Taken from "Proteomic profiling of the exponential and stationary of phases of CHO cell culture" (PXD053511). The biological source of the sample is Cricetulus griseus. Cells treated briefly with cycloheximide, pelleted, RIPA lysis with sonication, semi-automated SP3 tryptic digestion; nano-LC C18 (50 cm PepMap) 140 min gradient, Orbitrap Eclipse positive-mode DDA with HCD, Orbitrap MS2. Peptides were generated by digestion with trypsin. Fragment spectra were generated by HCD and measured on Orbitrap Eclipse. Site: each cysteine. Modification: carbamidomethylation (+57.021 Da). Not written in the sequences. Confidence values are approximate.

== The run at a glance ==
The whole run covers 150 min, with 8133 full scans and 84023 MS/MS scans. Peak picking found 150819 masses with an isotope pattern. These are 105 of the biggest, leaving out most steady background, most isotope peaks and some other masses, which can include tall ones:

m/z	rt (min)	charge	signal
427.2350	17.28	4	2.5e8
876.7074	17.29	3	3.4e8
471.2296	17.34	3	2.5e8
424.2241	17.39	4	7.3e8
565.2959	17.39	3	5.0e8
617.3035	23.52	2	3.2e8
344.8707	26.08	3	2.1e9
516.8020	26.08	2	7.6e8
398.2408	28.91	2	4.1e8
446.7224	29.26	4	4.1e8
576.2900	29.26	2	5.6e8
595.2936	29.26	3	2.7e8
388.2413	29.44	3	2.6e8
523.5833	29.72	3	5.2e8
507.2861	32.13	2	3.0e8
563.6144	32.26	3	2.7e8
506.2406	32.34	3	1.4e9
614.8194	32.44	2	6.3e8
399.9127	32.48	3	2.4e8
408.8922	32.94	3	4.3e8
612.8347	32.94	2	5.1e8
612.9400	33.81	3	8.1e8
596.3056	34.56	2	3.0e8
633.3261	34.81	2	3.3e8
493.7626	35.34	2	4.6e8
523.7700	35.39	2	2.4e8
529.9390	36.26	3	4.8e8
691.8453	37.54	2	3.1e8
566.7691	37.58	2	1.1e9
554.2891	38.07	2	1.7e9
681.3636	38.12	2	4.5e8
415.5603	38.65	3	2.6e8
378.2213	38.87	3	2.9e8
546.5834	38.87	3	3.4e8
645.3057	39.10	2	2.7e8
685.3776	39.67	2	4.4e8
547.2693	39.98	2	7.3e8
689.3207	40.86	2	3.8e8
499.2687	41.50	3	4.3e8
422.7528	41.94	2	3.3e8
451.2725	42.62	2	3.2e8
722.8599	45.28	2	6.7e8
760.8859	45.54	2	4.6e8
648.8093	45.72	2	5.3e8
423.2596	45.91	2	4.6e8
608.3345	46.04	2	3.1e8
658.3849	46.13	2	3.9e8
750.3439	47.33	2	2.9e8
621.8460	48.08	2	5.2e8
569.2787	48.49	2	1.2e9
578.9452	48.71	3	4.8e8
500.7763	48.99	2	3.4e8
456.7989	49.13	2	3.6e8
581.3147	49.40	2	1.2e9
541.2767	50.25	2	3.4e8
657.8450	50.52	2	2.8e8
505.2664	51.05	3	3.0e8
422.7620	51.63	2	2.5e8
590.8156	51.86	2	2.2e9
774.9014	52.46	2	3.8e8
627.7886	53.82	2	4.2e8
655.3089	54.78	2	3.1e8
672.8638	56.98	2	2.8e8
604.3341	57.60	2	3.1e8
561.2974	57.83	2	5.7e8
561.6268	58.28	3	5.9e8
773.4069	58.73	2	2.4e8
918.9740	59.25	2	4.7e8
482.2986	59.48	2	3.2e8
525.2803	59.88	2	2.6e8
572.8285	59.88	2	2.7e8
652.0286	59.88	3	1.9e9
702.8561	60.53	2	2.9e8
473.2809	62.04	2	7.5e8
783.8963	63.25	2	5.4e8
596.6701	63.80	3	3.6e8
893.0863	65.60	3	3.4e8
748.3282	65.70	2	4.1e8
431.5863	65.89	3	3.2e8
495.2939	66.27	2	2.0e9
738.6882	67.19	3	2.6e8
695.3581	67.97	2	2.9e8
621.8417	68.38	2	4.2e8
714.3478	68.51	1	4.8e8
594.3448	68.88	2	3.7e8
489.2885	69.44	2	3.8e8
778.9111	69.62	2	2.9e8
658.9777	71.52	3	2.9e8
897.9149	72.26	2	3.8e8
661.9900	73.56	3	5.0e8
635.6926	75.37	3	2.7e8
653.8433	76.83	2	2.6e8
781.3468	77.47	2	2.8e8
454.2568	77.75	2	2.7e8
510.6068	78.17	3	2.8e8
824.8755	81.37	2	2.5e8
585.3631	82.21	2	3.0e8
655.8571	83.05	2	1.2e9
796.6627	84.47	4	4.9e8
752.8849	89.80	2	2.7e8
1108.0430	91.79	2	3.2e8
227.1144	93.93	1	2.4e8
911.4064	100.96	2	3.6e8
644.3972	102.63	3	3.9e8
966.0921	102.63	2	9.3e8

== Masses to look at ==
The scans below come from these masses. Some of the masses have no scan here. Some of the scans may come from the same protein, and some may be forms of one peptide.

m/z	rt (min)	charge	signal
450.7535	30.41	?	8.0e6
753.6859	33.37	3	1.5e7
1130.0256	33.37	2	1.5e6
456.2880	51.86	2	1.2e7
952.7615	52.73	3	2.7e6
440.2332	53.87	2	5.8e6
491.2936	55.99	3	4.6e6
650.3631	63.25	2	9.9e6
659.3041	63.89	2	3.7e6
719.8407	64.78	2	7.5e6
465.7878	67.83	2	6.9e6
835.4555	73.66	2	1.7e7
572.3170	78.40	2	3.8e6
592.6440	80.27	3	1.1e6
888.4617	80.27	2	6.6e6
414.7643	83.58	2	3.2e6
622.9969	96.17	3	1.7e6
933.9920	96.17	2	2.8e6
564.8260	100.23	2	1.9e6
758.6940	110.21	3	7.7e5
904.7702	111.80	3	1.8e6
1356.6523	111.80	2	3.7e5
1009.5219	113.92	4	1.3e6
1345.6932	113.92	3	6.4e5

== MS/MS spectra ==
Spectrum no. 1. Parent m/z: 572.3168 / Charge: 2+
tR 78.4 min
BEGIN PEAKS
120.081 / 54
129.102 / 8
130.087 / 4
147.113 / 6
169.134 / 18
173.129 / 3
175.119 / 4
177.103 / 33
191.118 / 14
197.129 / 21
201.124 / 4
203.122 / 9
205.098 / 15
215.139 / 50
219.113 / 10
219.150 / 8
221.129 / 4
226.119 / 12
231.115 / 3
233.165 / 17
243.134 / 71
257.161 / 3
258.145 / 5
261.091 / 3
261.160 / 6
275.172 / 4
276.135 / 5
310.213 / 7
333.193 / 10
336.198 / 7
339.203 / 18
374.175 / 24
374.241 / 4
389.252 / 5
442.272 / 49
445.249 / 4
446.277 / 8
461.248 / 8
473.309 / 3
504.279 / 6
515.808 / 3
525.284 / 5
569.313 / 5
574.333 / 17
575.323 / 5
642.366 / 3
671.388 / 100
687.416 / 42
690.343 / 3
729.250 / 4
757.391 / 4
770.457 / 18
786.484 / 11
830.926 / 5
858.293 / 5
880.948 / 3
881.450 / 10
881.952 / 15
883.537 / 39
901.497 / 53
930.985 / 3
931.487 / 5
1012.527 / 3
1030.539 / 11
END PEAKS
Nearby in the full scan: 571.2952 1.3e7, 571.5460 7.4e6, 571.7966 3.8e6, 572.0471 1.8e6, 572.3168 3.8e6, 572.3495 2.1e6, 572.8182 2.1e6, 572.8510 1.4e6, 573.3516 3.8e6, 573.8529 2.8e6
Ion assignments: y1 +K (147.11), y2 +W (333.19), y3 +I (446.28), y4 +Q (574.33), y5 +P (671.39), y5^2 (336.20), y6 +V (770.46), y7 +M (901.50), y8 +E (1030.54), b2 +LE (243.13), b3 +M (374.18), y1-H2O (129.10), y1-NH3 (130.09), y8-H2O (1012.53), a2 (215.14), VP-CO internal (169.13), VP internal (197.13), MV-CO internal (203.12), PQ internal (226.12), MV internal (231.12), EM internal (261.09), PQI internal (339.20), PQIW internal (525.28)
Candidate peptides:
  LEMVPQIWK (0.99)
Likely co-fragmented peptide: LFPVLLNTAR, 2+, precursor 572.35. Ions: y1 (175.12), b2 (261.16), y4 (461.25), y6 (687.42), y7 (786.48), y8 (883.54)

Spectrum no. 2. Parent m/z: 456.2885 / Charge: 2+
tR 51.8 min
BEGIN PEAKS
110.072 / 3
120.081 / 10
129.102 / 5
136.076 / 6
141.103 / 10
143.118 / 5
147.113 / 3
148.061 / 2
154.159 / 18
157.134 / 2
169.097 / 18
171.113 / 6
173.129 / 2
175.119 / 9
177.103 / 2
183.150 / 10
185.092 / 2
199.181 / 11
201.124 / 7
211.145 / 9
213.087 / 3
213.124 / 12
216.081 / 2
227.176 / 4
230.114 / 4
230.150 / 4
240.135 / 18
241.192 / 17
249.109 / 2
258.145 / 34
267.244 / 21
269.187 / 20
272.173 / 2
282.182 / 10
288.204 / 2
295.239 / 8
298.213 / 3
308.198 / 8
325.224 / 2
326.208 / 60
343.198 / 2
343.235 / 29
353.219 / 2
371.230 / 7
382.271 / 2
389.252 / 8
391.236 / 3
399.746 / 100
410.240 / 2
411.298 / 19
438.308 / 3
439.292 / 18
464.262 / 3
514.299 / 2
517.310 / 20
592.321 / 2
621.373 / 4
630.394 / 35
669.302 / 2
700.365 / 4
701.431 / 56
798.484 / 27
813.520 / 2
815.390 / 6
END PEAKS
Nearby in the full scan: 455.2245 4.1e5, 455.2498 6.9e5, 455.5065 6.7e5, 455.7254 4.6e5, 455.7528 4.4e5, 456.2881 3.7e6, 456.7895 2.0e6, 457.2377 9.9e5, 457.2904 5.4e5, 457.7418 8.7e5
Ion assignments: y1 +R (175.12), y2 +L (288.20), y3 +T (389.25), y4 +Q (517.31), y5 +L (630.39), y6 +A (701.43), y7 +P (798.48), y7^2 (399.75), b2 +LP (211.15), b3 +A (282.18), y7-NH3^2 (391.24), a2 (183.15), LQT internal (343.20), PALQ internal (410.24)
Candidate peptides:
  LPALQTLR (0.99)

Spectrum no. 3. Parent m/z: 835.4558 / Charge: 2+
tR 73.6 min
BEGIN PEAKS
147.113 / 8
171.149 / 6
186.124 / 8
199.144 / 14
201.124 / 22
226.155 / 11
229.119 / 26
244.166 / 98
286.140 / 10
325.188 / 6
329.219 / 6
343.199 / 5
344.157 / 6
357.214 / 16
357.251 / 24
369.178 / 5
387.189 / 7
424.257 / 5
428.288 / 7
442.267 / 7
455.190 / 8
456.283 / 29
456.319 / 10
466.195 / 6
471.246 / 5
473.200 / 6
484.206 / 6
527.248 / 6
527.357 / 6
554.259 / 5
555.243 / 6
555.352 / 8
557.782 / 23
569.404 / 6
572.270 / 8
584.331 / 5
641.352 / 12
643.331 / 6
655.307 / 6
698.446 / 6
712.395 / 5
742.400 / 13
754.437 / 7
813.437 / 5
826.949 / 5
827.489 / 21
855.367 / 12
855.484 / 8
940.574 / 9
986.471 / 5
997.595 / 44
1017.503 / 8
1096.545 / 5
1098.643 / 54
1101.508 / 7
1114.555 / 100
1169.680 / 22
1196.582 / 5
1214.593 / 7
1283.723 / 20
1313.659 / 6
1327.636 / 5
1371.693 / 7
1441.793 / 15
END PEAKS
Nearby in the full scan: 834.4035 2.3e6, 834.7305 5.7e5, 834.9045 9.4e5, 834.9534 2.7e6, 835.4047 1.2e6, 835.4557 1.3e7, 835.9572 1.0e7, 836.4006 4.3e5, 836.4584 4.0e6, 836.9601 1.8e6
Ion assignments: y1 +K (147.11), y2 +P (244.17), y3 +I (357.25), y4 +V (456.32), y5 +I (569.40), y6 +E (698.45), y7 +E (827.49), y8 +I (940.57), y9 +G (997.60), y10 +T (1098.64), y11 +A (1169.68), y12 +N (1283.72), y14 +GT (1441.79), b2 +VE (229.12), b3 +G (286.14), b4 +T (387.19), b6 +NA (572.27), b11 (1101.51), b12 +I (1214.59), b13 +V (1313.66), y2-H2O (226.16), y14-H2O^2 (712.40), b4-H2O (369.18), b5-NH3 (484.21), b6-H2O (554.26), b6-NH3 (555.24), b7-H2O (655.31), b12-H2O (1196.58), a2 (201.12), precursor-NH3^2 (826.95), ATGI internal (343.20), GTNA internal (344.16), EEIV internal (471.25)
Candidate peptides:
  VEGTNATGIEEIVIPK (0.99)
Likely co-fragmented peptide: VVVSGLPPSGSWQDLK, 2+, precursor 834.95. Ions: b2 (199.14), b5 (442.27), b6 (555.35), y9 (1017.50), y10 (1114.56), y13 (1371.69)

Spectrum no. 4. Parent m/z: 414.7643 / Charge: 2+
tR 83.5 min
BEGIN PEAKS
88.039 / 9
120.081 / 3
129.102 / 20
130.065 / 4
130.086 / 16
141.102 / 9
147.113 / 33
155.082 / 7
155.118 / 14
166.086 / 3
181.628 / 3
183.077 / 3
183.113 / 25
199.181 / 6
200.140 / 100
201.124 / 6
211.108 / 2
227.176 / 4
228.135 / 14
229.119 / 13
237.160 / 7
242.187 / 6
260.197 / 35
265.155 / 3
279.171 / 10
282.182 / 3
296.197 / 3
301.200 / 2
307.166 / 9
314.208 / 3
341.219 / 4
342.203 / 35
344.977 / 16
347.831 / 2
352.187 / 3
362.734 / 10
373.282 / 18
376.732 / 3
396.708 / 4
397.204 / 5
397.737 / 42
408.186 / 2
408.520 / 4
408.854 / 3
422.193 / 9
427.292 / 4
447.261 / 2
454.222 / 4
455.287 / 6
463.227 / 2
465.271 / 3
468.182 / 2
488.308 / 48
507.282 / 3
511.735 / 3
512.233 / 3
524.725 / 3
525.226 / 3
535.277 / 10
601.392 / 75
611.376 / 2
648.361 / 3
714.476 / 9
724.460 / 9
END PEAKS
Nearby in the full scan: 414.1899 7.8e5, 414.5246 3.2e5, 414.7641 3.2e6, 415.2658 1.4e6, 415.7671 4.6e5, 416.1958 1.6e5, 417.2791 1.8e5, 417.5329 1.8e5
Ion assignments: y1 +K (147.11), y2 +L (260.20), y3 +I (373.28), y4 +D (488.31), y5 +L (601.39), y5^2 (301.20), y6 +L (714.48), b2 +NL (228.14), b3 +L (341.22), y1-H2O (129.10), y1-NH3 (130.09), y2-H2O (242.19), b2-NH3 (211.11), a2 (200.14), LL-CO internal (199.18), LD-CO internal (201.12), LL internal (227.18), LD internal (229.12), LLD internal (342.20), LLDI internal (455.29), D immonium (88.04)
Candidate peptides:
  NLLDILK (0.50)
  NILDLLK (0.50)
The sequence fits with Ile and with Leu.

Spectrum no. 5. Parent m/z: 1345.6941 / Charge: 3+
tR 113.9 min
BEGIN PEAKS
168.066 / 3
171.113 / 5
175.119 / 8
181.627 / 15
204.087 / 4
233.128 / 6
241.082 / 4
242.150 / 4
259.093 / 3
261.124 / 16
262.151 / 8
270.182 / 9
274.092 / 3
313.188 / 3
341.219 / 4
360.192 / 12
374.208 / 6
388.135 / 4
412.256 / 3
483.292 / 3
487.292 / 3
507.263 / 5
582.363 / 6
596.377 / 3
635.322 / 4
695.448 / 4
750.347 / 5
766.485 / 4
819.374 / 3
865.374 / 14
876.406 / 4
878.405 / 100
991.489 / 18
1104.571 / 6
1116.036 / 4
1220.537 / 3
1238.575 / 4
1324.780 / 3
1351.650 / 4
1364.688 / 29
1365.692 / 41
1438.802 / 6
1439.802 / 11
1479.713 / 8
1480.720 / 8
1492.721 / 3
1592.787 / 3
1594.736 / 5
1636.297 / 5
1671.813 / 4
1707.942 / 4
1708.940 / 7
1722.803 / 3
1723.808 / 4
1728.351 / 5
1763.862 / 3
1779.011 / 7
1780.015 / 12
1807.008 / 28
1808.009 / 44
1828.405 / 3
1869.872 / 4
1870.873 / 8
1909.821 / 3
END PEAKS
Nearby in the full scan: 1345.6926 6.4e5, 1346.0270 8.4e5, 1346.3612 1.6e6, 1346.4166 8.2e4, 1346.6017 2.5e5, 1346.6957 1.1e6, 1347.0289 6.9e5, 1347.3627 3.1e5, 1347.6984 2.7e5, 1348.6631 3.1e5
Ion assignments: y1 +R (175.12), y2 +S (262.15), y8 (878.41), y9 +I (991.49), y10 +L (1104.57), y12 +PY (1364.69), y13 +D (1479.71), y14 +D (1594.74), y15 +Q (1722.80), y16 +F (1869.87), b2 +VA (171.11), b3 +V (270.18), b6 +LQA (582.36), b7 +L (695.45), b8 +A (766.49), b14 (1438.80), b17 +PTA (1707.94), b18 +V (1807.01), a18 (1779.01), PY-CO internal (233.13), LQ internal (242.15), PY internal (261.12), LQA internal (313.19), VLQ internal (341.22), VPY internal (360.19), PYL internal (374.21), AVLQ internal (412.26), PYLI internal (487.29), PYVF internal (507.26), PYVFQ internal (635.32), PYVFQD internal (750.35), y12 iso1 (1365.69), b14 iso1 (1439.80), y13 iso1 (1480.72), b17 iso1 (1708.94), y15 iso1 (1723.81), a18 iso1 (1780.02), b18 iso1 (1808.01), y16 iso1 (1870.87)
Candidate peptides:
  VAVLQALASTVNRDPTAVPYVFQDDPYLIPTSAMESR (0.99)

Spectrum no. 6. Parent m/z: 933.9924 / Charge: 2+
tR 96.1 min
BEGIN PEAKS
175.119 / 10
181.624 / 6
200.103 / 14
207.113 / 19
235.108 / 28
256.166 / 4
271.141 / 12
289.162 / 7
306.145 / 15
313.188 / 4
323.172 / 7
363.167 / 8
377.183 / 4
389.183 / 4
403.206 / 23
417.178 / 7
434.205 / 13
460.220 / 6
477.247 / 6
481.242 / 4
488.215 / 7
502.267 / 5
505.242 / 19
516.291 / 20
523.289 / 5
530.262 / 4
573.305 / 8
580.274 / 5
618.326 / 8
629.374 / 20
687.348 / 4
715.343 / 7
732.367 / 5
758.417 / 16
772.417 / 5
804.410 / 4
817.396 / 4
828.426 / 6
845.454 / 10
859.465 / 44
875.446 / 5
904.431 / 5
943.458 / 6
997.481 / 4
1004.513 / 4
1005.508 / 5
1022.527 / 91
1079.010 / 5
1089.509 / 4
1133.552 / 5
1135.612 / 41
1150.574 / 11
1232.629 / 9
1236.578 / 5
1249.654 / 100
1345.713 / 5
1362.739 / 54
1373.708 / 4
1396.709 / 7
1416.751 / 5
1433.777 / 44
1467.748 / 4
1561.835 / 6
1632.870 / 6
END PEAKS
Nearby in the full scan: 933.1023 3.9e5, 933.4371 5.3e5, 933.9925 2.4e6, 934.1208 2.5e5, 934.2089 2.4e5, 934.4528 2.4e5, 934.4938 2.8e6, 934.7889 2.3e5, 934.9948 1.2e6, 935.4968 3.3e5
Ion assignments: y1 +R (175.12), y2 +N (289.16), y3 +N (403.21), y4 +L (516.29), y5 +L (629.37), y6 +E (758.42), y7 +T (859.47), y8 +Y (1022.53), y9 +L (1135.61), y10 +N (1249.65), y11 +L (1362.74), y12 +A (1433.78), y13 +Q (1561.84), y14 +A (1632.87), b2 +AY (235.11), b3 +A (306.15), b4 +Q (434.21), b5 +A (505.24), b6 +L (618.33), b7 +N (732.37), b8 +L (845.45), y8-H2O (1004.51), y8-NH3 (1005.51), y10-NH3 (1232.63), y11-NH3 (1345.71), y12-NH3 (1416.75), y13-H2O^2 (772.42), b4-NH3 (417.18), b5-NH3 (488.22), b7-NH3 (715.34), b8-NH3 (828.43), a2 (207.11), a5 (477.25), AQ internal (200.10), AQA internal (271.14), QAL internal (313.19), YAQ internal (363.17)
Candidate peptides:
  AYAQALNLYTELLNNR (0.99)
Likely co-fragmented peptide: SGPFGQIFRPDNFVFGQSGAGNNWAK, 3+, precursor 933.45. Ions: b4 (389.18), b7 (687.35), y8 (817.40), y9 (904.43), y11 (1089.51), y12 (1236.58)

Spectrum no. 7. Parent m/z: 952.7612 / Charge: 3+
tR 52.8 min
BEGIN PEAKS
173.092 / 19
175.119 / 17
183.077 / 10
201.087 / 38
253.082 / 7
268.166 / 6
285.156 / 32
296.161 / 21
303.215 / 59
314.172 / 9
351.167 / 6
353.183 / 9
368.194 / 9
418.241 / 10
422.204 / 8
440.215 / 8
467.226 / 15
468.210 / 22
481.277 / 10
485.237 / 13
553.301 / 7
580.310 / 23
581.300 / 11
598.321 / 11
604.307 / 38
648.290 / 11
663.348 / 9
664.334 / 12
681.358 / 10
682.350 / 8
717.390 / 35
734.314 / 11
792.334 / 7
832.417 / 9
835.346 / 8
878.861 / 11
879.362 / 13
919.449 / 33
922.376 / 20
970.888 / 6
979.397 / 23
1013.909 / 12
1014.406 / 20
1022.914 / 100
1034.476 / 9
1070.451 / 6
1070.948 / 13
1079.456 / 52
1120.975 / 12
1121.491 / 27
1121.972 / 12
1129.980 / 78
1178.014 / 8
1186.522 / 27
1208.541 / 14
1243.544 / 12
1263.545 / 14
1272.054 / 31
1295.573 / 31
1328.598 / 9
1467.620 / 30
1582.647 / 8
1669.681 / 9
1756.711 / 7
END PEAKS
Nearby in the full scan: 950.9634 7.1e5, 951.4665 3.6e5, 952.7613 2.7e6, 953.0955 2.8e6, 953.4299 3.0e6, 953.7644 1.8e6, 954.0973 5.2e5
Ion assignments: y1 +R (175.12), y2 +K (303.22), y3 +D (418.24), y5 +GE (604.31), y6 +I (717.39), y7 +D (832.42), y8 +S (919.45), y9 +D (1034.48), y11 +SS (1208.54), y12 +S (1295.57), y12^2 (648.29), y14 +GD (1467.62), y14^2 (734.31), y15 +D (1582.65), y16 +S (1669.68), y16^2 (835.35), y17 +S (1756.71), y17^2 (878.86), y18^2 +S (922.38), y19^2 +N (979.40), y20^2 +S (1022.91), y21^2 +I (1079.46), y22^2 +T (1129.98), y23^2 +L (1186.52), y24^2 +N (1243.54), y25^2 +G (1272.05), y26^2 +L (1328.60), b2 +EA (201.09), b3 +L (314.17), b5 +GN (485.24), b6 +L (598.32), y19-NH3^2 (970.89), y20-H2O^2 (1013.91), y20-NH3^2 (1014.41), y21-H2O^2 (1070.45), y21-NH3^2 (1070.95), y22-H2O^2 (1120.98), y23-NH3^2 (1178.01), y25-NH3^2 (1263.55), b2-H2O (183.08), b3-H2O (296.16), b4-H2O (353.18), b5-H2O (467.23), b5-NH3 (468.21), b6-H2O (580.31), b7-H2O (681.36), a2 (173.09), LGN internal (285.16), y17^2 iso1 (879.36)
Candidate peptides:
  EALGNLTISNSSSDGDSSSDSDIGEDKR (0.99)

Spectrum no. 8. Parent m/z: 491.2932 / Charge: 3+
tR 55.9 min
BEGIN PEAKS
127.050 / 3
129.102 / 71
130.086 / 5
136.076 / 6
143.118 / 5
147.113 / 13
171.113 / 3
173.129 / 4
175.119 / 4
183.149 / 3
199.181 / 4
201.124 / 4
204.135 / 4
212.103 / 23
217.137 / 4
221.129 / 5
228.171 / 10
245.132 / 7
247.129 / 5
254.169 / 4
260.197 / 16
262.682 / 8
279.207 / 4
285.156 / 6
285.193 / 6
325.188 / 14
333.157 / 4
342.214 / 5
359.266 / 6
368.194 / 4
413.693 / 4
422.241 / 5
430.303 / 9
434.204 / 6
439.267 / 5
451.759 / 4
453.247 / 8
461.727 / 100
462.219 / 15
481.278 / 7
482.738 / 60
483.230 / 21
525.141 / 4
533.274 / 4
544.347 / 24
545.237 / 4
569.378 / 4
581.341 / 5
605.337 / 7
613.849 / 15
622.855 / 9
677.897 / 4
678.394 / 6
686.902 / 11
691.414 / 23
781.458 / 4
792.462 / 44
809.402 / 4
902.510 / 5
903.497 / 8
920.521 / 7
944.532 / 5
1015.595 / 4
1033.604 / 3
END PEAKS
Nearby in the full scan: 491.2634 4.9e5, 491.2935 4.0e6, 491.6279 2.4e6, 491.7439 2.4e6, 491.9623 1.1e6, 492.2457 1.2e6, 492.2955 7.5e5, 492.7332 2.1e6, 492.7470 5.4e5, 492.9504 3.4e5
Ion assignments: y1 +K (147.11), y2 +L (260.20), y3 +V (359.27), y4 +A (430.30), y5 +N (544.35), y6 +F (691.41), y7 +T (792.46), y8 +Q (920.52), y9 +L (1033.60), y11^2 +PN (622.86), y12^2 +K (686.90), b2 +VK (228.17), b4 +PN (439.27), b7 +LQT (781.46), y1-H2O (129.10), y1-NH3 (130.09), y8-H2O (902.51), y8-NH3 (903.50), y8-H2O^2 (451.76), y9-H2O (1015.60), y11-H2O^2 (613.85), y12-H2O^2 (677.90), y12-NH3^2 (678.39), b4-NH3 (422.24), NAV internal (285.16), PNL internal (325.19), FNA internal (333.16), TFNA internal (434.20), PNLQ internal (453.25)
Candidate peptides:
  VKPNLQTFNAVLK (0.98)

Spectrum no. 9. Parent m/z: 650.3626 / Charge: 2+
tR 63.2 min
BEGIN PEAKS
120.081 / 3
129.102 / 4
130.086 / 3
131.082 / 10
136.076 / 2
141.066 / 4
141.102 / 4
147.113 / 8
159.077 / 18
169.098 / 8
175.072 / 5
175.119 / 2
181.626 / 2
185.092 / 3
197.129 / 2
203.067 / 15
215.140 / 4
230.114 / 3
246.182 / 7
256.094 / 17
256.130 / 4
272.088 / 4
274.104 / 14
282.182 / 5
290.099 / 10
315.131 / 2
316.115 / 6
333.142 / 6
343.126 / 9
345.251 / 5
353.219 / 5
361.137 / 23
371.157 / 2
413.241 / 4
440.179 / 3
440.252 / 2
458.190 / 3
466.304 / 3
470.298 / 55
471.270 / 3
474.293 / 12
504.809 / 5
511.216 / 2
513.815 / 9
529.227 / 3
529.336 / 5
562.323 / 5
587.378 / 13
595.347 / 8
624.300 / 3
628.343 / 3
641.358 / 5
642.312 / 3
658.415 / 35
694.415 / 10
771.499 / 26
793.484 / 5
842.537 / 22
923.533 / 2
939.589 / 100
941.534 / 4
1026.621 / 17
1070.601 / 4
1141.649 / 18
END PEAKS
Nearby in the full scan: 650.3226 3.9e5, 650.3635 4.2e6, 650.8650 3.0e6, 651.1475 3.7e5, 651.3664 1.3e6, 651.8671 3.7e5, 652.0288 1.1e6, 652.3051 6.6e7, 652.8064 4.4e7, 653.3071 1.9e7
Ion assignments: y1 +K (147.11), y2 +V (246.18), y3 +V (345.25), y4 +E (474.29), y5 +I (587.38), y6 +A (658.42), y7 +L (771.50), y8 +A (842.54), y9 +P (939.59), y9^2 (470.30), y10 +S (1026.62), y10^2 (513.82), y11 +D (1141.65), b2 +AS (159.08), b3 +D (274.10), b4 +S (361.14), b5 +P (458.19), b6 +A (529.23), b7 +L (642.31), y1-H2O (129.10), y1-NH3 (130.09), y10-H2O^2 (504.81), y11-H2O^2 (562.32), b2-H2O (141.07), b3-H2O (256.09), b4-H2O (343.13), b5-H2O (440.18), b6-H2O (511.22), b7-H2O (624.30), a2 (131.08), a4 (333.14), precursor-H2O^2 (641.36), PA-CO internal (141.10), PA internal (169.10), SD-CO internal (175.07), SP internal (185.09), SD internal (203.07), SPA internal (256.13), SDS-H2O internal (272.09), PAL internal (282.18), SDS internal (290.10), PALA internal (353.22), DSPA internal (371.16), AIEV internal (413.24), PALAI internal (466.30), PALAIE internal (595.35)
Candidate peptides:
  ASDSPALAIEVVK (0.99)

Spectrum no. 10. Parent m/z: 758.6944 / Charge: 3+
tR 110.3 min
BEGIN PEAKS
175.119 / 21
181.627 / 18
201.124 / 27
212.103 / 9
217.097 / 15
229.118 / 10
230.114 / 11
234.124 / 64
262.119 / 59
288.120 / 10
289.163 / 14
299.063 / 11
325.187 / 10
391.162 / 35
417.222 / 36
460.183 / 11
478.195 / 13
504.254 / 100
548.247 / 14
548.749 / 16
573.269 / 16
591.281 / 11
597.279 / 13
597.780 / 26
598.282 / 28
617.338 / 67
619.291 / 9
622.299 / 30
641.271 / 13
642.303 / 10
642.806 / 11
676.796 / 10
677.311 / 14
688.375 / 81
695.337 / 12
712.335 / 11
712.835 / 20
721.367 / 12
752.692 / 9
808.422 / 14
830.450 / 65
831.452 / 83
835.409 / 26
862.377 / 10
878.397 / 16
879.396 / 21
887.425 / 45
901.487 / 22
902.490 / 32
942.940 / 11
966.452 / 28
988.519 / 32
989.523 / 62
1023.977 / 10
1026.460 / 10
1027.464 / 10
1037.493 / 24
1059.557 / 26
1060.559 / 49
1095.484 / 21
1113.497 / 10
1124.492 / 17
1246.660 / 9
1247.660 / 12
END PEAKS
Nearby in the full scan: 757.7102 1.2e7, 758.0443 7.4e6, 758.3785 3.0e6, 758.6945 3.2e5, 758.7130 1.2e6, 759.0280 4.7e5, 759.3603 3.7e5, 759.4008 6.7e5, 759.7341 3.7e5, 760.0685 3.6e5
Ion assignments: y1 +R (175.12), y5 (622.30), y6 +V (721.37), y7 +N (835.41), y8 +M (966.45), y9 +A (1037.49), b2 +DL (229.12), b9 (1124.49), b10^2 +L (619.29), a2 (201.12), precursor-H2O^3 (752.69)
Candidate peptides:
  DLDDDKFFQLAMNVCSSLR (0.90)
Likely co-fragmented peptide: NFESLSEAFSVASAAAALSQNR, 3+, precursor 757.38. Ions: b2 (262.12), y2 (289.16), b3 (391.16), y3 (417.22), b4 (478.20), y4 (504.25), b5 (591.28), y5 (617.34), y6 (688.38), y8 (830.45), y9 (901.49), y10 (988.52), y11 (1059.56)

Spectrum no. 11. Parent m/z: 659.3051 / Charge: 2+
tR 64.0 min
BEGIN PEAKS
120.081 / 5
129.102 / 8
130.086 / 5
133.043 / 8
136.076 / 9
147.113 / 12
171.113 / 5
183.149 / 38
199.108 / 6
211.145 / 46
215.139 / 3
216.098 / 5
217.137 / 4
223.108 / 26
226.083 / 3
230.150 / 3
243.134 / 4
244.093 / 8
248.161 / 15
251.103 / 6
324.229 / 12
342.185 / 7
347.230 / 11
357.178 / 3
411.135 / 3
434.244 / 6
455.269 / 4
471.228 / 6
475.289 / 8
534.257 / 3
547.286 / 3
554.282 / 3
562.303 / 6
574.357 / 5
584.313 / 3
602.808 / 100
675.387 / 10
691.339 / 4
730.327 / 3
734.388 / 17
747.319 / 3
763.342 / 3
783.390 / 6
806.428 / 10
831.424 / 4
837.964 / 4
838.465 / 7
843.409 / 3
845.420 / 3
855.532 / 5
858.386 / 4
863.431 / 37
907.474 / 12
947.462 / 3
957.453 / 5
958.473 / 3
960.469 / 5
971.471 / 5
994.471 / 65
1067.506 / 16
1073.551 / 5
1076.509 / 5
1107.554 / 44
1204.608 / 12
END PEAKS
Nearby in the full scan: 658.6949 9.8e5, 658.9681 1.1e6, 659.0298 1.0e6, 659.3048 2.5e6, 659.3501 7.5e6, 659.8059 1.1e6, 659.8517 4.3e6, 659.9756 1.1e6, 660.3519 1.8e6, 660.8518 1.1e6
Ion assignments: y1 +K (147.11), y4 +GMV (434.24), y5 +Q (562.30), y6 +I (675.39), y7 +M (806.43), y8 +T (907.47), y9 +C (1067.51), y9^2 (534.26), b2 +SY (251.10), b3 +C (411.14), y1-H2O (129.10), y1-NH3 (130.09), a2 (223.11), C(cam) immonium (133.04), Y immonium (136.08)
Candidate peptides:
  SYCTMIQGMVK (0.99)
Likely co-fragmented peptide: LPLMECVQVTK, 2+, precursor 659.35. Ions: b2 (211.15), y2 (248.16), b3 (324.23), y3 (347.23), b4 (455.27), y4 (475.29), y5 (574.36), b5 (584.31), y6 (734.39), b7 (843.41), y7 (863.43), b8 (971.47), y8 (994.47), y9 (1107.55), y10 (1204.61)

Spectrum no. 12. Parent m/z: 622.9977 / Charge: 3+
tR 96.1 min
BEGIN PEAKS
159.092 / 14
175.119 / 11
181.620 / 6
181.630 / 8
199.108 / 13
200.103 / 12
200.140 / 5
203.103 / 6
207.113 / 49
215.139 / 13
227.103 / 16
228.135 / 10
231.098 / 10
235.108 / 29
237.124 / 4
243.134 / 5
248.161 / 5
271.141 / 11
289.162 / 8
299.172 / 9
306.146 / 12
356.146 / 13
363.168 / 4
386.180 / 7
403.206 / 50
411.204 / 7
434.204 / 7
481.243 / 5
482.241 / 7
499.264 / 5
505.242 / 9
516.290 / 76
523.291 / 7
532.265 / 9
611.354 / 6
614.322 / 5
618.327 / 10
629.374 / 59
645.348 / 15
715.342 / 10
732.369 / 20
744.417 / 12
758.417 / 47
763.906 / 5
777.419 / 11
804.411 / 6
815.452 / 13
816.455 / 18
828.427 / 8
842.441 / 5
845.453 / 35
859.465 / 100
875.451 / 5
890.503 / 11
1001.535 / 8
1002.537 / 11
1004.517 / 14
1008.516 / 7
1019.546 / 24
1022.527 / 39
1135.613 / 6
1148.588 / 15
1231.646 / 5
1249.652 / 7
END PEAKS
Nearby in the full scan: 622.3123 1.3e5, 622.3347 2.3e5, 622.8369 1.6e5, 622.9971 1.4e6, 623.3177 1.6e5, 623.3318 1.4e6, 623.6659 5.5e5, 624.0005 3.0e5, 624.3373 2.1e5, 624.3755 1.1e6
Same neutral mass as scan 6, at another charge and at about the same time. The peaks in common include scan 6's y3, y4, y5, y6, y7, y8, y9 and y10.
Ion assignments: y1 +R (175.12), y2 +N (289.16), y3 +N (403.21), y4 +L (516.29), y5 +L (629.37), y6 +E (758.42), y7 +T (859.47), y8 +Y (1022.53), y9 +L (1135.61), y10 +N (1249.65), b2 +AY (235.11), b3 +A (306.15), b4 +Q (434.20), b5 +A (505.24), b6 +L (618.33), b7 +N (732.37), b8 +L (845.45), b9 +Y (1008.52), y3-NH3 (386.18), y4-NH3 (499.26), y7-NH3 (842.44), y8-H2O (1004.52), y10-H2O (1231.65), b7-NH3 (715.34), b8-NH3 (828.43), a2 (207.11), AQ internal (200.10), LN-CO internal (200.14), TE-CO internal (203.10), EL-CO internal (215.14), LN internal (228.14), TE internal (231.10), EL internal (243.13), AQA internal (271.14), ALN internal (299.17), YAQ internal (363.17)
Candidate peptides:
  AYAQALNLYTELLNNR (0.99)

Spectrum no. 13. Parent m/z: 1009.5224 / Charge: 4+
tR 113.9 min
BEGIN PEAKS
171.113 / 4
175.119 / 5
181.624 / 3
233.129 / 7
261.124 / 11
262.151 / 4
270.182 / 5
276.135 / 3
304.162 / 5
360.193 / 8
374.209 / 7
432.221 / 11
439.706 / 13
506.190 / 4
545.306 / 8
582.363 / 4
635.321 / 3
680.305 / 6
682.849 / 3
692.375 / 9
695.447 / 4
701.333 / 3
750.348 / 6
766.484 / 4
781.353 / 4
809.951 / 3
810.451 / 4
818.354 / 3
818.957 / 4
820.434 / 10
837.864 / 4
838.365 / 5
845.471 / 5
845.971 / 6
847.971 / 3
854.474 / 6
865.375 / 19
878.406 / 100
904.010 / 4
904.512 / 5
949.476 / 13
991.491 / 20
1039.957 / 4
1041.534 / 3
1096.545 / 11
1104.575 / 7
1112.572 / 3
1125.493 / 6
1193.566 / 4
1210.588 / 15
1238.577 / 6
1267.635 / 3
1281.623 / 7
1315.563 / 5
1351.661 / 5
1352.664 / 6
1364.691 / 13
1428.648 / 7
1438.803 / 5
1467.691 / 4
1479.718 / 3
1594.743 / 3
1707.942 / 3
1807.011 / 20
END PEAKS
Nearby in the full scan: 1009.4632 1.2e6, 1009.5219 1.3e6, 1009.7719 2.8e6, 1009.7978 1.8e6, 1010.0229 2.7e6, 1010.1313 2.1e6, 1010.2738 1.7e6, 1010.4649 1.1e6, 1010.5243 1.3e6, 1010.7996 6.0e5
Same neutral mass as scan 5, in a different charge state and at about the same time. Shared peaks include scan 5's y1, y2, y8, y9, y10, y12, y13 and y14.
Ion assignments: y1 +R (175.12), y2 +S (262.15), y6 (680.31), y7 +T (781.35), y8 +P (878.41), y8^2 (439.71), y9 +I (991.49), y10 +L (1104.58), y11 +Y (1267.64), y12 +P (1364.69), y12^2 (682.85), y13 +D (1479.72), y14 +D (1594.74), b2 +VA (171.11), b3 +V (270.18), b6 +LQA (582.36), b7 +L (695.45), b8 +A (766.48), b14 (1438.80), b16^2 +PT (818.96), b17 +A (1707.94), b17^2 (854.47), b18 +V (1807.01), b18^2 (904.01), b16-H2O^2 (809.95), b16-NH3^2 (810.45), b17-H2O^2 (845.47), PY-CO internal (233.13), PY internal (261.12), FQ internal (276.14), VPY internal (360.19), PYL internal (374.21), FQDD internal (506.19), PYVFQ internal (635.32), PYVFQD internal (750.35), b17-H2O^2 iso1 (845.97), b18^2 iso1 (904.51)
Candidate peptides:
  VAVLQALASTVNRDPTAVPYVFQDDPYLIPTSAMESR (0.99)

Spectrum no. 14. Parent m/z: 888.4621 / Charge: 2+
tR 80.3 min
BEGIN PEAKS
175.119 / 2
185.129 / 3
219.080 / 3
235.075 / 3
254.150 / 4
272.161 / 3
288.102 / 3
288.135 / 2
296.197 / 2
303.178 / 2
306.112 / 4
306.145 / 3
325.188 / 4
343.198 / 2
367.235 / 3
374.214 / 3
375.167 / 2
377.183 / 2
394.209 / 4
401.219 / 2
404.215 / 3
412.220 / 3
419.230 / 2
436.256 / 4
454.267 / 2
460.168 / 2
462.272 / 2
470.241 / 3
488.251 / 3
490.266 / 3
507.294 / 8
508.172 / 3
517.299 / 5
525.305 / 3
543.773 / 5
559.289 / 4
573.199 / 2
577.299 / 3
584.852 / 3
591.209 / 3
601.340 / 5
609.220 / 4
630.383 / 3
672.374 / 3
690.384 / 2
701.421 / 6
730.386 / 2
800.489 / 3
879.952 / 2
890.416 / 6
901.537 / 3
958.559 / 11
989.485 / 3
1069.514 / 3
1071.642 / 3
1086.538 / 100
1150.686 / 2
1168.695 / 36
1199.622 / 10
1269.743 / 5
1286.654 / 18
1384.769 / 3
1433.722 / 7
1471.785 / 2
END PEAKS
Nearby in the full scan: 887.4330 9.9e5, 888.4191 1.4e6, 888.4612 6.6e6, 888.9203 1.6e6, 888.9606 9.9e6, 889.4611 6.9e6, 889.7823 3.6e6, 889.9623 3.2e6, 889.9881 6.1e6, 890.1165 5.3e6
Ion assignments: y1 +R (175.12), y2 +Q (303.18), y3 +A (374.21), y5 +NL (601.34), y6 +E (730.39), y7 +C (890.42), y8 +V (989.49), y9 +P (1086.54), y9^2 (543.77), y10 +L (1199.62), y11 +S (1286.65), y12 +F (1433.72), b2 +LA (185.13), b3 +S (272.16), b4 +A (343.20), b5 +F (490.27), b6 +S (577.30), b7 +L (690.38), y9-NH3 (1069.51), b3-H2O (254.15), b4-H2O (325.19), b6-H2O (559.29), b7-H2O (672.37), a5 (462.27), precursor-NH3^2 (879.95), SAF-H2O internal (288.14), SAF internal (306.15), ASAF internal (377.18), AFSL internal (419.23), LPVC internal (470.24)
Candidate peptides:
  LASAFSLPVCENLAQR (0.99)

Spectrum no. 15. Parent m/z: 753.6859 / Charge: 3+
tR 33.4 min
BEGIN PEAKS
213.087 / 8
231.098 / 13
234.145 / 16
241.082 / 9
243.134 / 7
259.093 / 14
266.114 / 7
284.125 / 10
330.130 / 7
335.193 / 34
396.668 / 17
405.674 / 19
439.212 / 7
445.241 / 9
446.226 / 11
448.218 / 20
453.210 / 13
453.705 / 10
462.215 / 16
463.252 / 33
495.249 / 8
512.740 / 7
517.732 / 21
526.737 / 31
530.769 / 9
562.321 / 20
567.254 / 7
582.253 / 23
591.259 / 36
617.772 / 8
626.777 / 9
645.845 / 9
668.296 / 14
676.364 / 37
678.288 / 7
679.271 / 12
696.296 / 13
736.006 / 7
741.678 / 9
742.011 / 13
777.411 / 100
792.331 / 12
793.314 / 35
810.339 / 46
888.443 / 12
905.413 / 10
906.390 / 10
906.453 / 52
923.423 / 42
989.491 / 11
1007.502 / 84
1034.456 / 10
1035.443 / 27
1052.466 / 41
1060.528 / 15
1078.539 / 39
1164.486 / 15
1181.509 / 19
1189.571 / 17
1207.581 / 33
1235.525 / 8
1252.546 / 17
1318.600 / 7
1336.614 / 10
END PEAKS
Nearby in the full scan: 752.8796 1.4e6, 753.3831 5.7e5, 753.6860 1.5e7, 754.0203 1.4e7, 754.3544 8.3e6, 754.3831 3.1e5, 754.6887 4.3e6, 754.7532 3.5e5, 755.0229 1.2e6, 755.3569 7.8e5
Ion assignments: y2 +SK (234.15), y3 +T (335.19), y4 +Q (463.25), y5 +V (562.32), y6 +N (676.36), y7 +T (777.41), y8 +E (906.45), y9 +T (1007.50), y10 +A (1078.54), y11 +E (1207.58), y12 +E (1336.61), b5 (567.25), b6 +E (696.30), b7 +N (810.34), b7^2 (405.67), b8 +L (923.42), b8^2 (462.22), b9 +E (1052.47), b9^2 (526.74), b10 +E (1181.51), b10^2 (591.26), b11 +A (1252.55), b11^2 (626.78), y4-H2O (445.24), y4-NH3 (446.23), y8-H2O (888.44), y9-H2O (989.49), y9-H2O^2 (495.25), y10-H2O (1060.53), y10-H2O^2 (530.77), y11-H2O (1189.57), b2-NH3 (213.09), b6-H2O (678.29), b6-NH3 (679.27), b7-NH3 (793.31), b7-H2O^2 (396.67), b8-H2O (905.41), b8-NH3 (906.39), b8-H2O^2 (453.21), b8-NH3^2 (453.71), b9-H2O (1034.46), b9-NH3 (1035.44), b9-H2O^2 (517.73), b10-NH3 (1164.49), b10-H2O^2 (582.25), b11-NH3 (1235.53), b11-H2O^2 (617.77), b12-H2O^2 (668.30), TE internal (231.10), EE-H2O internal (241.08), LE internal (243.13), EE internal (259.09), EEA internal (330.13)
Candidate peptides:
  QTEHAENLEEATETNVQTSK (0.99)

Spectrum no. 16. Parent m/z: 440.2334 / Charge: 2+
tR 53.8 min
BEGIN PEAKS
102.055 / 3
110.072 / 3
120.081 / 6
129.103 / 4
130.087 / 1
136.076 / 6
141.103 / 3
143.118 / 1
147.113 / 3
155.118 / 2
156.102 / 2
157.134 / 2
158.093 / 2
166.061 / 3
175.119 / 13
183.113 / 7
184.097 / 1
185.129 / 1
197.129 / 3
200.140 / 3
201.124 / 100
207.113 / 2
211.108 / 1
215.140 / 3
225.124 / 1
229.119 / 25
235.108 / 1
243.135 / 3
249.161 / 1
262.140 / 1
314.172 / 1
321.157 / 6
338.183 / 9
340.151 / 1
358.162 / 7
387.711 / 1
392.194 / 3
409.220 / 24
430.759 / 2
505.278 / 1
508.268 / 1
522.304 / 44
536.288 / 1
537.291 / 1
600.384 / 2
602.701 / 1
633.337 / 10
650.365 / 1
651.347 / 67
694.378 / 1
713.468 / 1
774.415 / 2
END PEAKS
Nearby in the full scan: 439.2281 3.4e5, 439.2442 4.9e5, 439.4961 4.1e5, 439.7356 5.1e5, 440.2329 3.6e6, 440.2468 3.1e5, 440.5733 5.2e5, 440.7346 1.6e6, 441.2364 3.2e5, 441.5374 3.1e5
Ion assignments: y1 +R (175.12), y2 +Y (338.18), y3 +A (409.22), y4 +L (522.30), y5 +E (651.35), b2 +DL (229.12), b3 +E (358.16), y1-NH3 (158.09), y2-NH3 (321.16), y3-NH3 (392.19), y4-NH3 (505.28), y5-H2O (633.34), b2-H2O (211.11), b3-H2O (340.15), a2 (201.12), LA-CO internal (157.13), LA internal (185.13), AY-CO internal (207.11), LE-CO internal (215.14), LE-H2O internal (225.12), AY internal (235.11), LE internal (243.14), ELA internal (314.17), E immonium (102.06), Y immonium (136.08)
Candidate peptides:
  DLELAYR (0.95)

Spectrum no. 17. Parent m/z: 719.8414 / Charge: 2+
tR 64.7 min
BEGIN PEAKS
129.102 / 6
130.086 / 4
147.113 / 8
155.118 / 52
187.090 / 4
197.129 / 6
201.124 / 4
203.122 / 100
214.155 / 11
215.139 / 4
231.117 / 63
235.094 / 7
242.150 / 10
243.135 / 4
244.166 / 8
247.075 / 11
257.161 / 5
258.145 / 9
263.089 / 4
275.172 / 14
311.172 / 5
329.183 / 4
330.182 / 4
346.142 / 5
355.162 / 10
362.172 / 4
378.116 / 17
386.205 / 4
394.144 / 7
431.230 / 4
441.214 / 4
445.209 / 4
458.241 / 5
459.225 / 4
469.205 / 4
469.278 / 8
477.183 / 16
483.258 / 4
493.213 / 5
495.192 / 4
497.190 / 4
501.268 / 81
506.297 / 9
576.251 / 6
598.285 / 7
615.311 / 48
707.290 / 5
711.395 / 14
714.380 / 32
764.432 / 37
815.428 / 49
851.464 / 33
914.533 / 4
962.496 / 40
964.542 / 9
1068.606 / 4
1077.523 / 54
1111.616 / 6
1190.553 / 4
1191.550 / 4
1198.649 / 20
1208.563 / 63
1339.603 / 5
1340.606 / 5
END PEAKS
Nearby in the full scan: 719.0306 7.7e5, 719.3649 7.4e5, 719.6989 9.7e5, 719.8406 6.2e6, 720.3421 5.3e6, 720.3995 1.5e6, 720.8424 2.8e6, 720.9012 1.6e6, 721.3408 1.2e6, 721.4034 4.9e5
Ion assignments: y1 +K (147.11), y2 +Q (275.17), y4 +PE (501.27), y5 +N (615.31), y6 +V (714.38), y7 +T (815.43), y8 +F (962.50), y9 +D (1077.52), y10 +M (1208.56), y11 +M (1339.60), b2 +VM (231.12), b4 +MD (477.18), y1-H2O (129.10), y1-NH3 (130.09), y2-H2O (257.16), y2-NH3 (258.15), y3-H2O (386.21), y4-H2O (483.26), y5-NH3 (598.29), y10-H2O (1190.55), b6-H2O (707.29), a2 (203.12), TV internal (201.12), MM-CO internal (235.09), MD internal (247.08), MM internal (263.09), VNP internal (311.17), PEQ internal (355.16), MMD internal (378.12), MDF internal (394.14), NPEQ internal (469.21), MDFT internal (495.19), y10-H2O iso1 (1191.55), y11 iso1 (1340.61)
Candidate peptides:
  VMMDFTVNPEQK (0.99)
Likely co-fragmented peptide: QLSFISPPTPQPK, 2+, precursor 720.40. Ions: b2 (242.15), y2 (244.17), b3 (329.18), y4 (469.28), y7 (764.43), y8 (851.46), y9 (964.54), y10 (1111.62), y11 (1198.65)

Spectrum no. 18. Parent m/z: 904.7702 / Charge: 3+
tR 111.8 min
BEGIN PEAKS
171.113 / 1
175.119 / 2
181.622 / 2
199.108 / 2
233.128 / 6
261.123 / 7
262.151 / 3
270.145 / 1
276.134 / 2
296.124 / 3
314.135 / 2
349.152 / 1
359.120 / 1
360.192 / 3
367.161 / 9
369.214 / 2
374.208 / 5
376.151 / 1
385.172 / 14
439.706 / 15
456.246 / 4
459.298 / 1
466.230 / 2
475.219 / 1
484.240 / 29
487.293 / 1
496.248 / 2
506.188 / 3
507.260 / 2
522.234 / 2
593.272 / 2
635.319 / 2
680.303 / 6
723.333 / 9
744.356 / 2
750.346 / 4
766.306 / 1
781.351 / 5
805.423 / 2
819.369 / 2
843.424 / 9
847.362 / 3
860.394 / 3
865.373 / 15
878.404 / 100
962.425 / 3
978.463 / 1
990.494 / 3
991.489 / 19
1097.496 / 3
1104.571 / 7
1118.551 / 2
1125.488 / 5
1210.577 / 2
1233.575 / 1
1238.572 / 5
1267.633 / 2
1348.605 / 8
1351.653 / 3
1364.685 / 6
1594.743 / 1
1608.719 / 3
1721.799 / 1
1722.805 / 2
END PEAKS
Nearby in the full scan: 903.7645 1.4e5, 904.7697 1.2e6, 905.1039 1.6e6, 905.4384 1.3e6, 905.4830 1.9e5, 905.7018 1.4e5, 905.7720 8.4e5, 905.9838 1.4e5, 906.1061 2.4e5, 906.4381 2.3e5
Relative to scan 5, the neutral mass is about 1322.77 Da lighter. The peaks in common include that scan's y1, y2, y8, y9, y10, y12, y14 and y15. Shifted by that mass: scan 5's b17 to 385.17 (b4 here), b18 to 484.24 (b5 here).
Ion assignments: y1 +R (175.12), y2 +S (262.15), y4 +ME (522.23), y5 +A (593.27), y6 +S (680.30), y7 +T (781.35), y8 +P (878.40), y8^2 (439.71), y9 +I (991.49), y9^2 (496.25), y10 +L (1104.57), y11 +Y (1267.63), y12 +P (1364.69), y14 +DD (1594.74), y15 +Q (1722.81), b3 +DPT (314.14), b4 +A (385.17), b5 +V (484.24), b7 +PY (744.36), b8 +V (843.42), b9 +F (990.49), b10 +Q (1118.55), b11 +D (1233.58), b12 +D (1348.61), b14 +PY (1608.72), b15 +L (1721.80), y8-H2O (860.39), b3-H2O (296.12), b4-H2O (367.16), b5-H2O (466.23), a5 (456.25), AV internal (171.11), PT internal (199.11), PY-CO internal (233.13), PY internal (261.12), PTA internal (270.15), FQ internal (276.13), QDD internal (359.12), VPY internal (360.19), PTAV internal (369.21), PYL internal (374.21), DPY internal (376.15), PYLI internal (487.29), FQDD internal (506.19), PYVF internal (507.26), PYVFQ internal (635.32), PYVFQD internal (750.35)
Candidate peptides:
  DPTAVPYVFQDDPYLIPTSAMESR (0.99)

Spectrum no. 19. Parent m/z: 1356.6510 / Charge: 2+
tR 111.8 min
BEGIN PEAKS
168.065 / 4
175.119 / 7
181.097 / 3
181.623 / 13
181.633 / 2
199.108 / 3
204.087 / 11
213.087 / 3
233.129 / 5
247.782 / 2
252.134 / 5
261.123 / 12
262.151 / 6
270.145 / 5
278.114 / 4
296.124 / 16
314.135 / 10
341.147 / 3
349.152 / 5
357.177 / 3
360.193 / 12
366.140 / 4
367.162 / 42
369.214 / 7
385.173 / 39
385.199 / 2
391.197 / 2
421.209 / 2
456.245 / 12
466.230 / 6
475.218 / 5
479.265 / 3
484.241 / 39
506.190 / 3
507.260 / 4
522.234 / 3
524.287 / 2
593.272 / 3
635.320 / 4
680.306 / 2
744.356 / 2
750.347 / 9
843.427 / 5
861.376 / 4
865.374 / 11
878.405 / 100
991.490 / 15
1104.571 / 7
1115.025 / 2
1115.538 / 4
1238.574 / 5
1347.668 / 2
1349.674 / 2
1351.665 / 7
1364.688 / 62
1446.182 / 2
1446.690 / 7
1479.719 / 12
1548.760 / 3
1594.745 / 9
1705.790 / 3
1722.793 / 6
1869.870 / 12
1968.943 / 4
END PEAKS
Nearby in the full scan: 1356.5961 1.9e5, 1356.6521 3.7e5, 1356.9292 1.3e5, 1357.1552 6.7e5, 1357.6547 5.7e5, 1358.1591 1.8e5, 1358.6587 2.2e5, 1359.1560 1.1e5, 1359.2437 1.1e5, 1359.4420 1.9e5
Same neutral mass as scan 18, at another charge and at about the same time. The peaks in common include scan 18's y5, y6, y8, y9, y10, y12, y14 and y15.
Ion assignments: y1 +R (175.12), y2 +S (262.15), y3 +E (391.20), y4 +M (522.23), y5 +A (593.27), y6 +S (680.31), y8 +PT (878.41), y9 +I (991.49), y10 +L (1104.57), y12 +PY (1364.69), y13 +D (1479.72), y14 +D (1594.75), y15 +Q (1722.79), y16 +F (1869.87), y17 +V (1968.94), y19^2 +PY (1115.03), b2 +DP (213.09), b3 +T (314.14), b4 +A (385.17), b5 +V (484.24), b7 +PY (744.36), b8 +V (843.43), y8-NH3 (861.38), y15-NH3 (1705.79), b3-H2O (296.12), b4-H2O (367.16), b5-H2O (466.23), a4 (357.18), a5 (456.25), PT-H2O internal (181.10), PT internal (199.11), PY-CO internal (233.13), PTA-H2O internal (252.13), PY internal (261.12), PTA internal (270.15), VPY internal (360.19), PTAV internal (369.21), FQDD internal (506.19), PYVF internal (507.26), PYVFQ internal (635.32), PYVFQD internal (750.35)
Candidate peptides:
  DPTAVPYVFQDDPYLIPTSAMESR (0.99)

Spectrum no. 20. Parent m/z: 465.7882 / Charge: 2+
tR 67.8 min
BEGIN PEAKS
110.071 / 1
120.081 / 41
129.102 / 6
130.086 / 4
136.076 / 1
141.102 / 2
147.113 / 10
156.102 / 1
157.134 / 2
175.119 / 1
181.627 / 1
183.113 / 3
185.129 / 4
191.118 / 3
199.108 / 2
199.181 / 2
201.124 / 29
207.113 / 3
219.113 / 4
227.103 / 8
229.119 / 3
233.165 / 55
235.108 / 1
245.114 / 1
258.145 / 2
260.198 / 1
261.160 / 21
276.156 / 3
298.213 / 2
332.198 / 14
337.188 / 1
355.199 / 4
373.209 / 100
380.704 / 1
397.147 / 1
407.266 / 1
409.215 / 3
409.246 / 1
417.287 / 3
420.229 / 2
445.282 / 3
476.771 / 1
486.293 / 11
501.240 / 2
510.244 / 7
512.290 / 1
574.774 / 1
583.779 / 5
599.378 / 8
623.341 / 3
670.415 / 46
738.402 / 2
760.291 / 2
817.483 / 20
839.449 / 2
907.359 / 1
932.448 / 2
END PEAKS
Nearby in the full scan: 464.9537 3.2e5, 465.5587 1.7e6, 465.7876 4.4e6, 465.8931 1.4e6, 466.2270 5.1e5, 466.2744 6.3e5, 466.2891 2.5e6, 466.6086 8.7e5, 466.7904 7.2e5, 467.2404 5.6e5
Ion assignments: y1 +K (147.11), y2 +E (276.16), y3 +P (373.21), y4 +I (486.29), y5 +L (599.38), y6 +A (670.42), y7 +F (817.48), y7^2 (409.25), b2 +IF (261.16), b3 +A (332.20), b4 +L (445.28), y1-H2O (129.10), y1-NH3 (130.09), y2-H2O (258.15), y3-H2O (355.20), a2 (233.17), a4 (417.29), AL-CO internal (157.13), AL internal (185.13), FA-CO internal (191.12), PE-CO internal (199.11), FA internal (219.11), PE internal (227.10), ALI internal (298.21), F immonium (120.08)
Candidate peptides:
  IFALIPEK (0.99)

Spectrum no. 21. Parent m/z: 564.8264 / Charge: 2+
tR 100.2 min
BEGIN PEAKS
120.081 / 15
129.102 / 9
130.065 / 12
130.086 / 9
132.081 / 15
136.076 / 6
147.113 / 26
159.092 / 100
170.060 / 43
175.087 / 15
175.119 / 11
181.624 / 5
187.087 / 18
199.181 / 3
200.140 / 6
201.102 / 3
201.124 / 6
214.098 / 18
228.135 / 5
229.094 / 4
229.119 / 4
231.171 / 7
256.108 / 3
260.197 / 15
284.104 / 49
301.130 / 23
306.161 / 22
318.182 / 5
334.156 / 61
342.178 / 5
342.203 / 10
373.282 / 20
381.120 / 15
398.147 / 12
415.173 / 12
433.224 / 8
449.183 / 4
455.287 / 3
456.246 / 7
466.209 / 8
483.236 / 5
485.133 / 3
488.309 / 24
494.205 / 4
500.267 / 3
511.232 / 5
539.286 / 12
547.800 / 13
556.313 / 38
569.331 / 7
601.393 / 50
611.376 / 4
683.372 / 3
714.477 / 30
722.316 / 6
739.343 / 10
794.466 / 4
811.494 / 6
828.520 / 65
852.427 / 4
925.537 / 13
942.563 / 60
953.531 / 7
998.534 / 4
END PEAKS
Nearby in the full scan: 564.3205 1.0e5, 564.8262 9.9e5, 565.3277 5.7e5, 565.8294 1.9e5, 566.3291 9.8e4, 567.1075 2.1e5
Ion assignments: y1 +K (147.11), y2 +L (260.20), y3 +L (373.28), y4 +D (488.31), y5 +L (601.39), y6 +I (714.48), y7 +N (828.52), y8 +N (942.56), b2 +WN (301.13), b3 +N (415.17), y1-H2O (129.10), y1-NH3 (130.09), y7-NH3 (811.49), y8-NH3 (925.54), b2-NH3 (284.10), b3-NH3 (398.15), b4-NH3 (511.23), b6-NH3 (739.34), b7-NH3 (852.43), precursor-NH3^2 (556.31), NI-CO internal (200.14), LD-CO internal (201.12), NI internal (228.14), NN internal (229.09), LD internal (229.12), NNI internal (342.18), ILD internal (342.20), ILDL internal (455.29), NILD internal (456.25), W immonium (159.09)
Candidate peptides:
  WNNILDLLK (0.99)

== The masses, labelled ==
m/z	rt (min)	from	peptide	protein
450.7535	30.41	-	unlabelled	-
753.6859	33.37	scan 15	QTEHAENLEEATETNVQTSK	Ptcd3
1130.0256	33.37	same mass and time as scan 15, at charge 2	QTEHAENLEEATETNVQTSK	Ptcd3
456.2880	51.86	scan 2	LPALQTLR	Ptcd3
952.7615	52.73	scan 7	EALGNLTISNSSSDGDSSSDSDIGEDKR	Ptcd3
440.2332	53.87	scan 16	DLELAYR	Ptcd3
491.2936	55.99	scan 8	VKPNLQTFNAVLK	Ptcd3
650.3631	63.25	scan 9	ASDSPALAIEVVK	Ptcd3
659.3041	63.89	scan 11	SYCTMIQGMVK	Ptcd3
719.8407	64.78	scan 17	VMMDFTVNPEQK	Ptcd3
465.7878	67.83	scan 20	IFALIPEK	Ptcd3
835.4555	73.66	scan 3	VEGTNATGIEEIVIPK	Ptcd3
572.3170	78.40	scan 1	LEMVPQIWK	Ptcd3
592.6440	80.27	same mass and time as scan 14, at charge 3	LASAFSLPVCENLAQR	Ptcd3
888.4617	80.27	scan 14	LASAFSLPVCENLAQR	Ptcd3
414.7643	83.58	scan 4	NLLDILK (I or L uncertain)	Ptcd3
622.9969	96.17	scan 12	AYAQALNLYTELLNNR	Ptcd3
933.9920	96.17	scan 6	AYAQALNLYTELLNNR	Ptcd3
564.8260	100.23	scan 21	WNNILDLLK	Ptcd3
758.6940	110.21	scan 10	DLDDDKFFQLAMNVCSSLR	Ptcd3
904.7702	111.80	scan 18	DPTAVPYVFQDDPYLIPTSAMESR	Ptcd3
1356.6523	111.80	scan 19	DPTAVPYVFQDDPYLIPTSAMESR	Ptcd3
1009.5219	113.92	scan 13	VAVLQALASTVNRDPTAVPYVFQDDPYLIPTSAMESR	Ptcd3
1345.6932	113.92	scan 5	VAVLQALASTVNRDPTAVPYVFQDDPYLIPTSAMESR	Ptcd3

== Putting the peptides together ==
- Scans 1, 2, 3, 4, 5, 6, 7, 8, 9, 10, 11, 12, 13, 14, 15, 16, 17, 18, 19, 20 and 21: 18 peptides of Small ribosomal subunit protein mS39 (Ptcd3, A0A8C2LV87). These scans cover residues 46-61, 68-104, 211-230, 245-252, 256-266, 269-284, 311-319, 326-338, 349-356, 407-432, 504-512 and 618-686 of its 688 residues.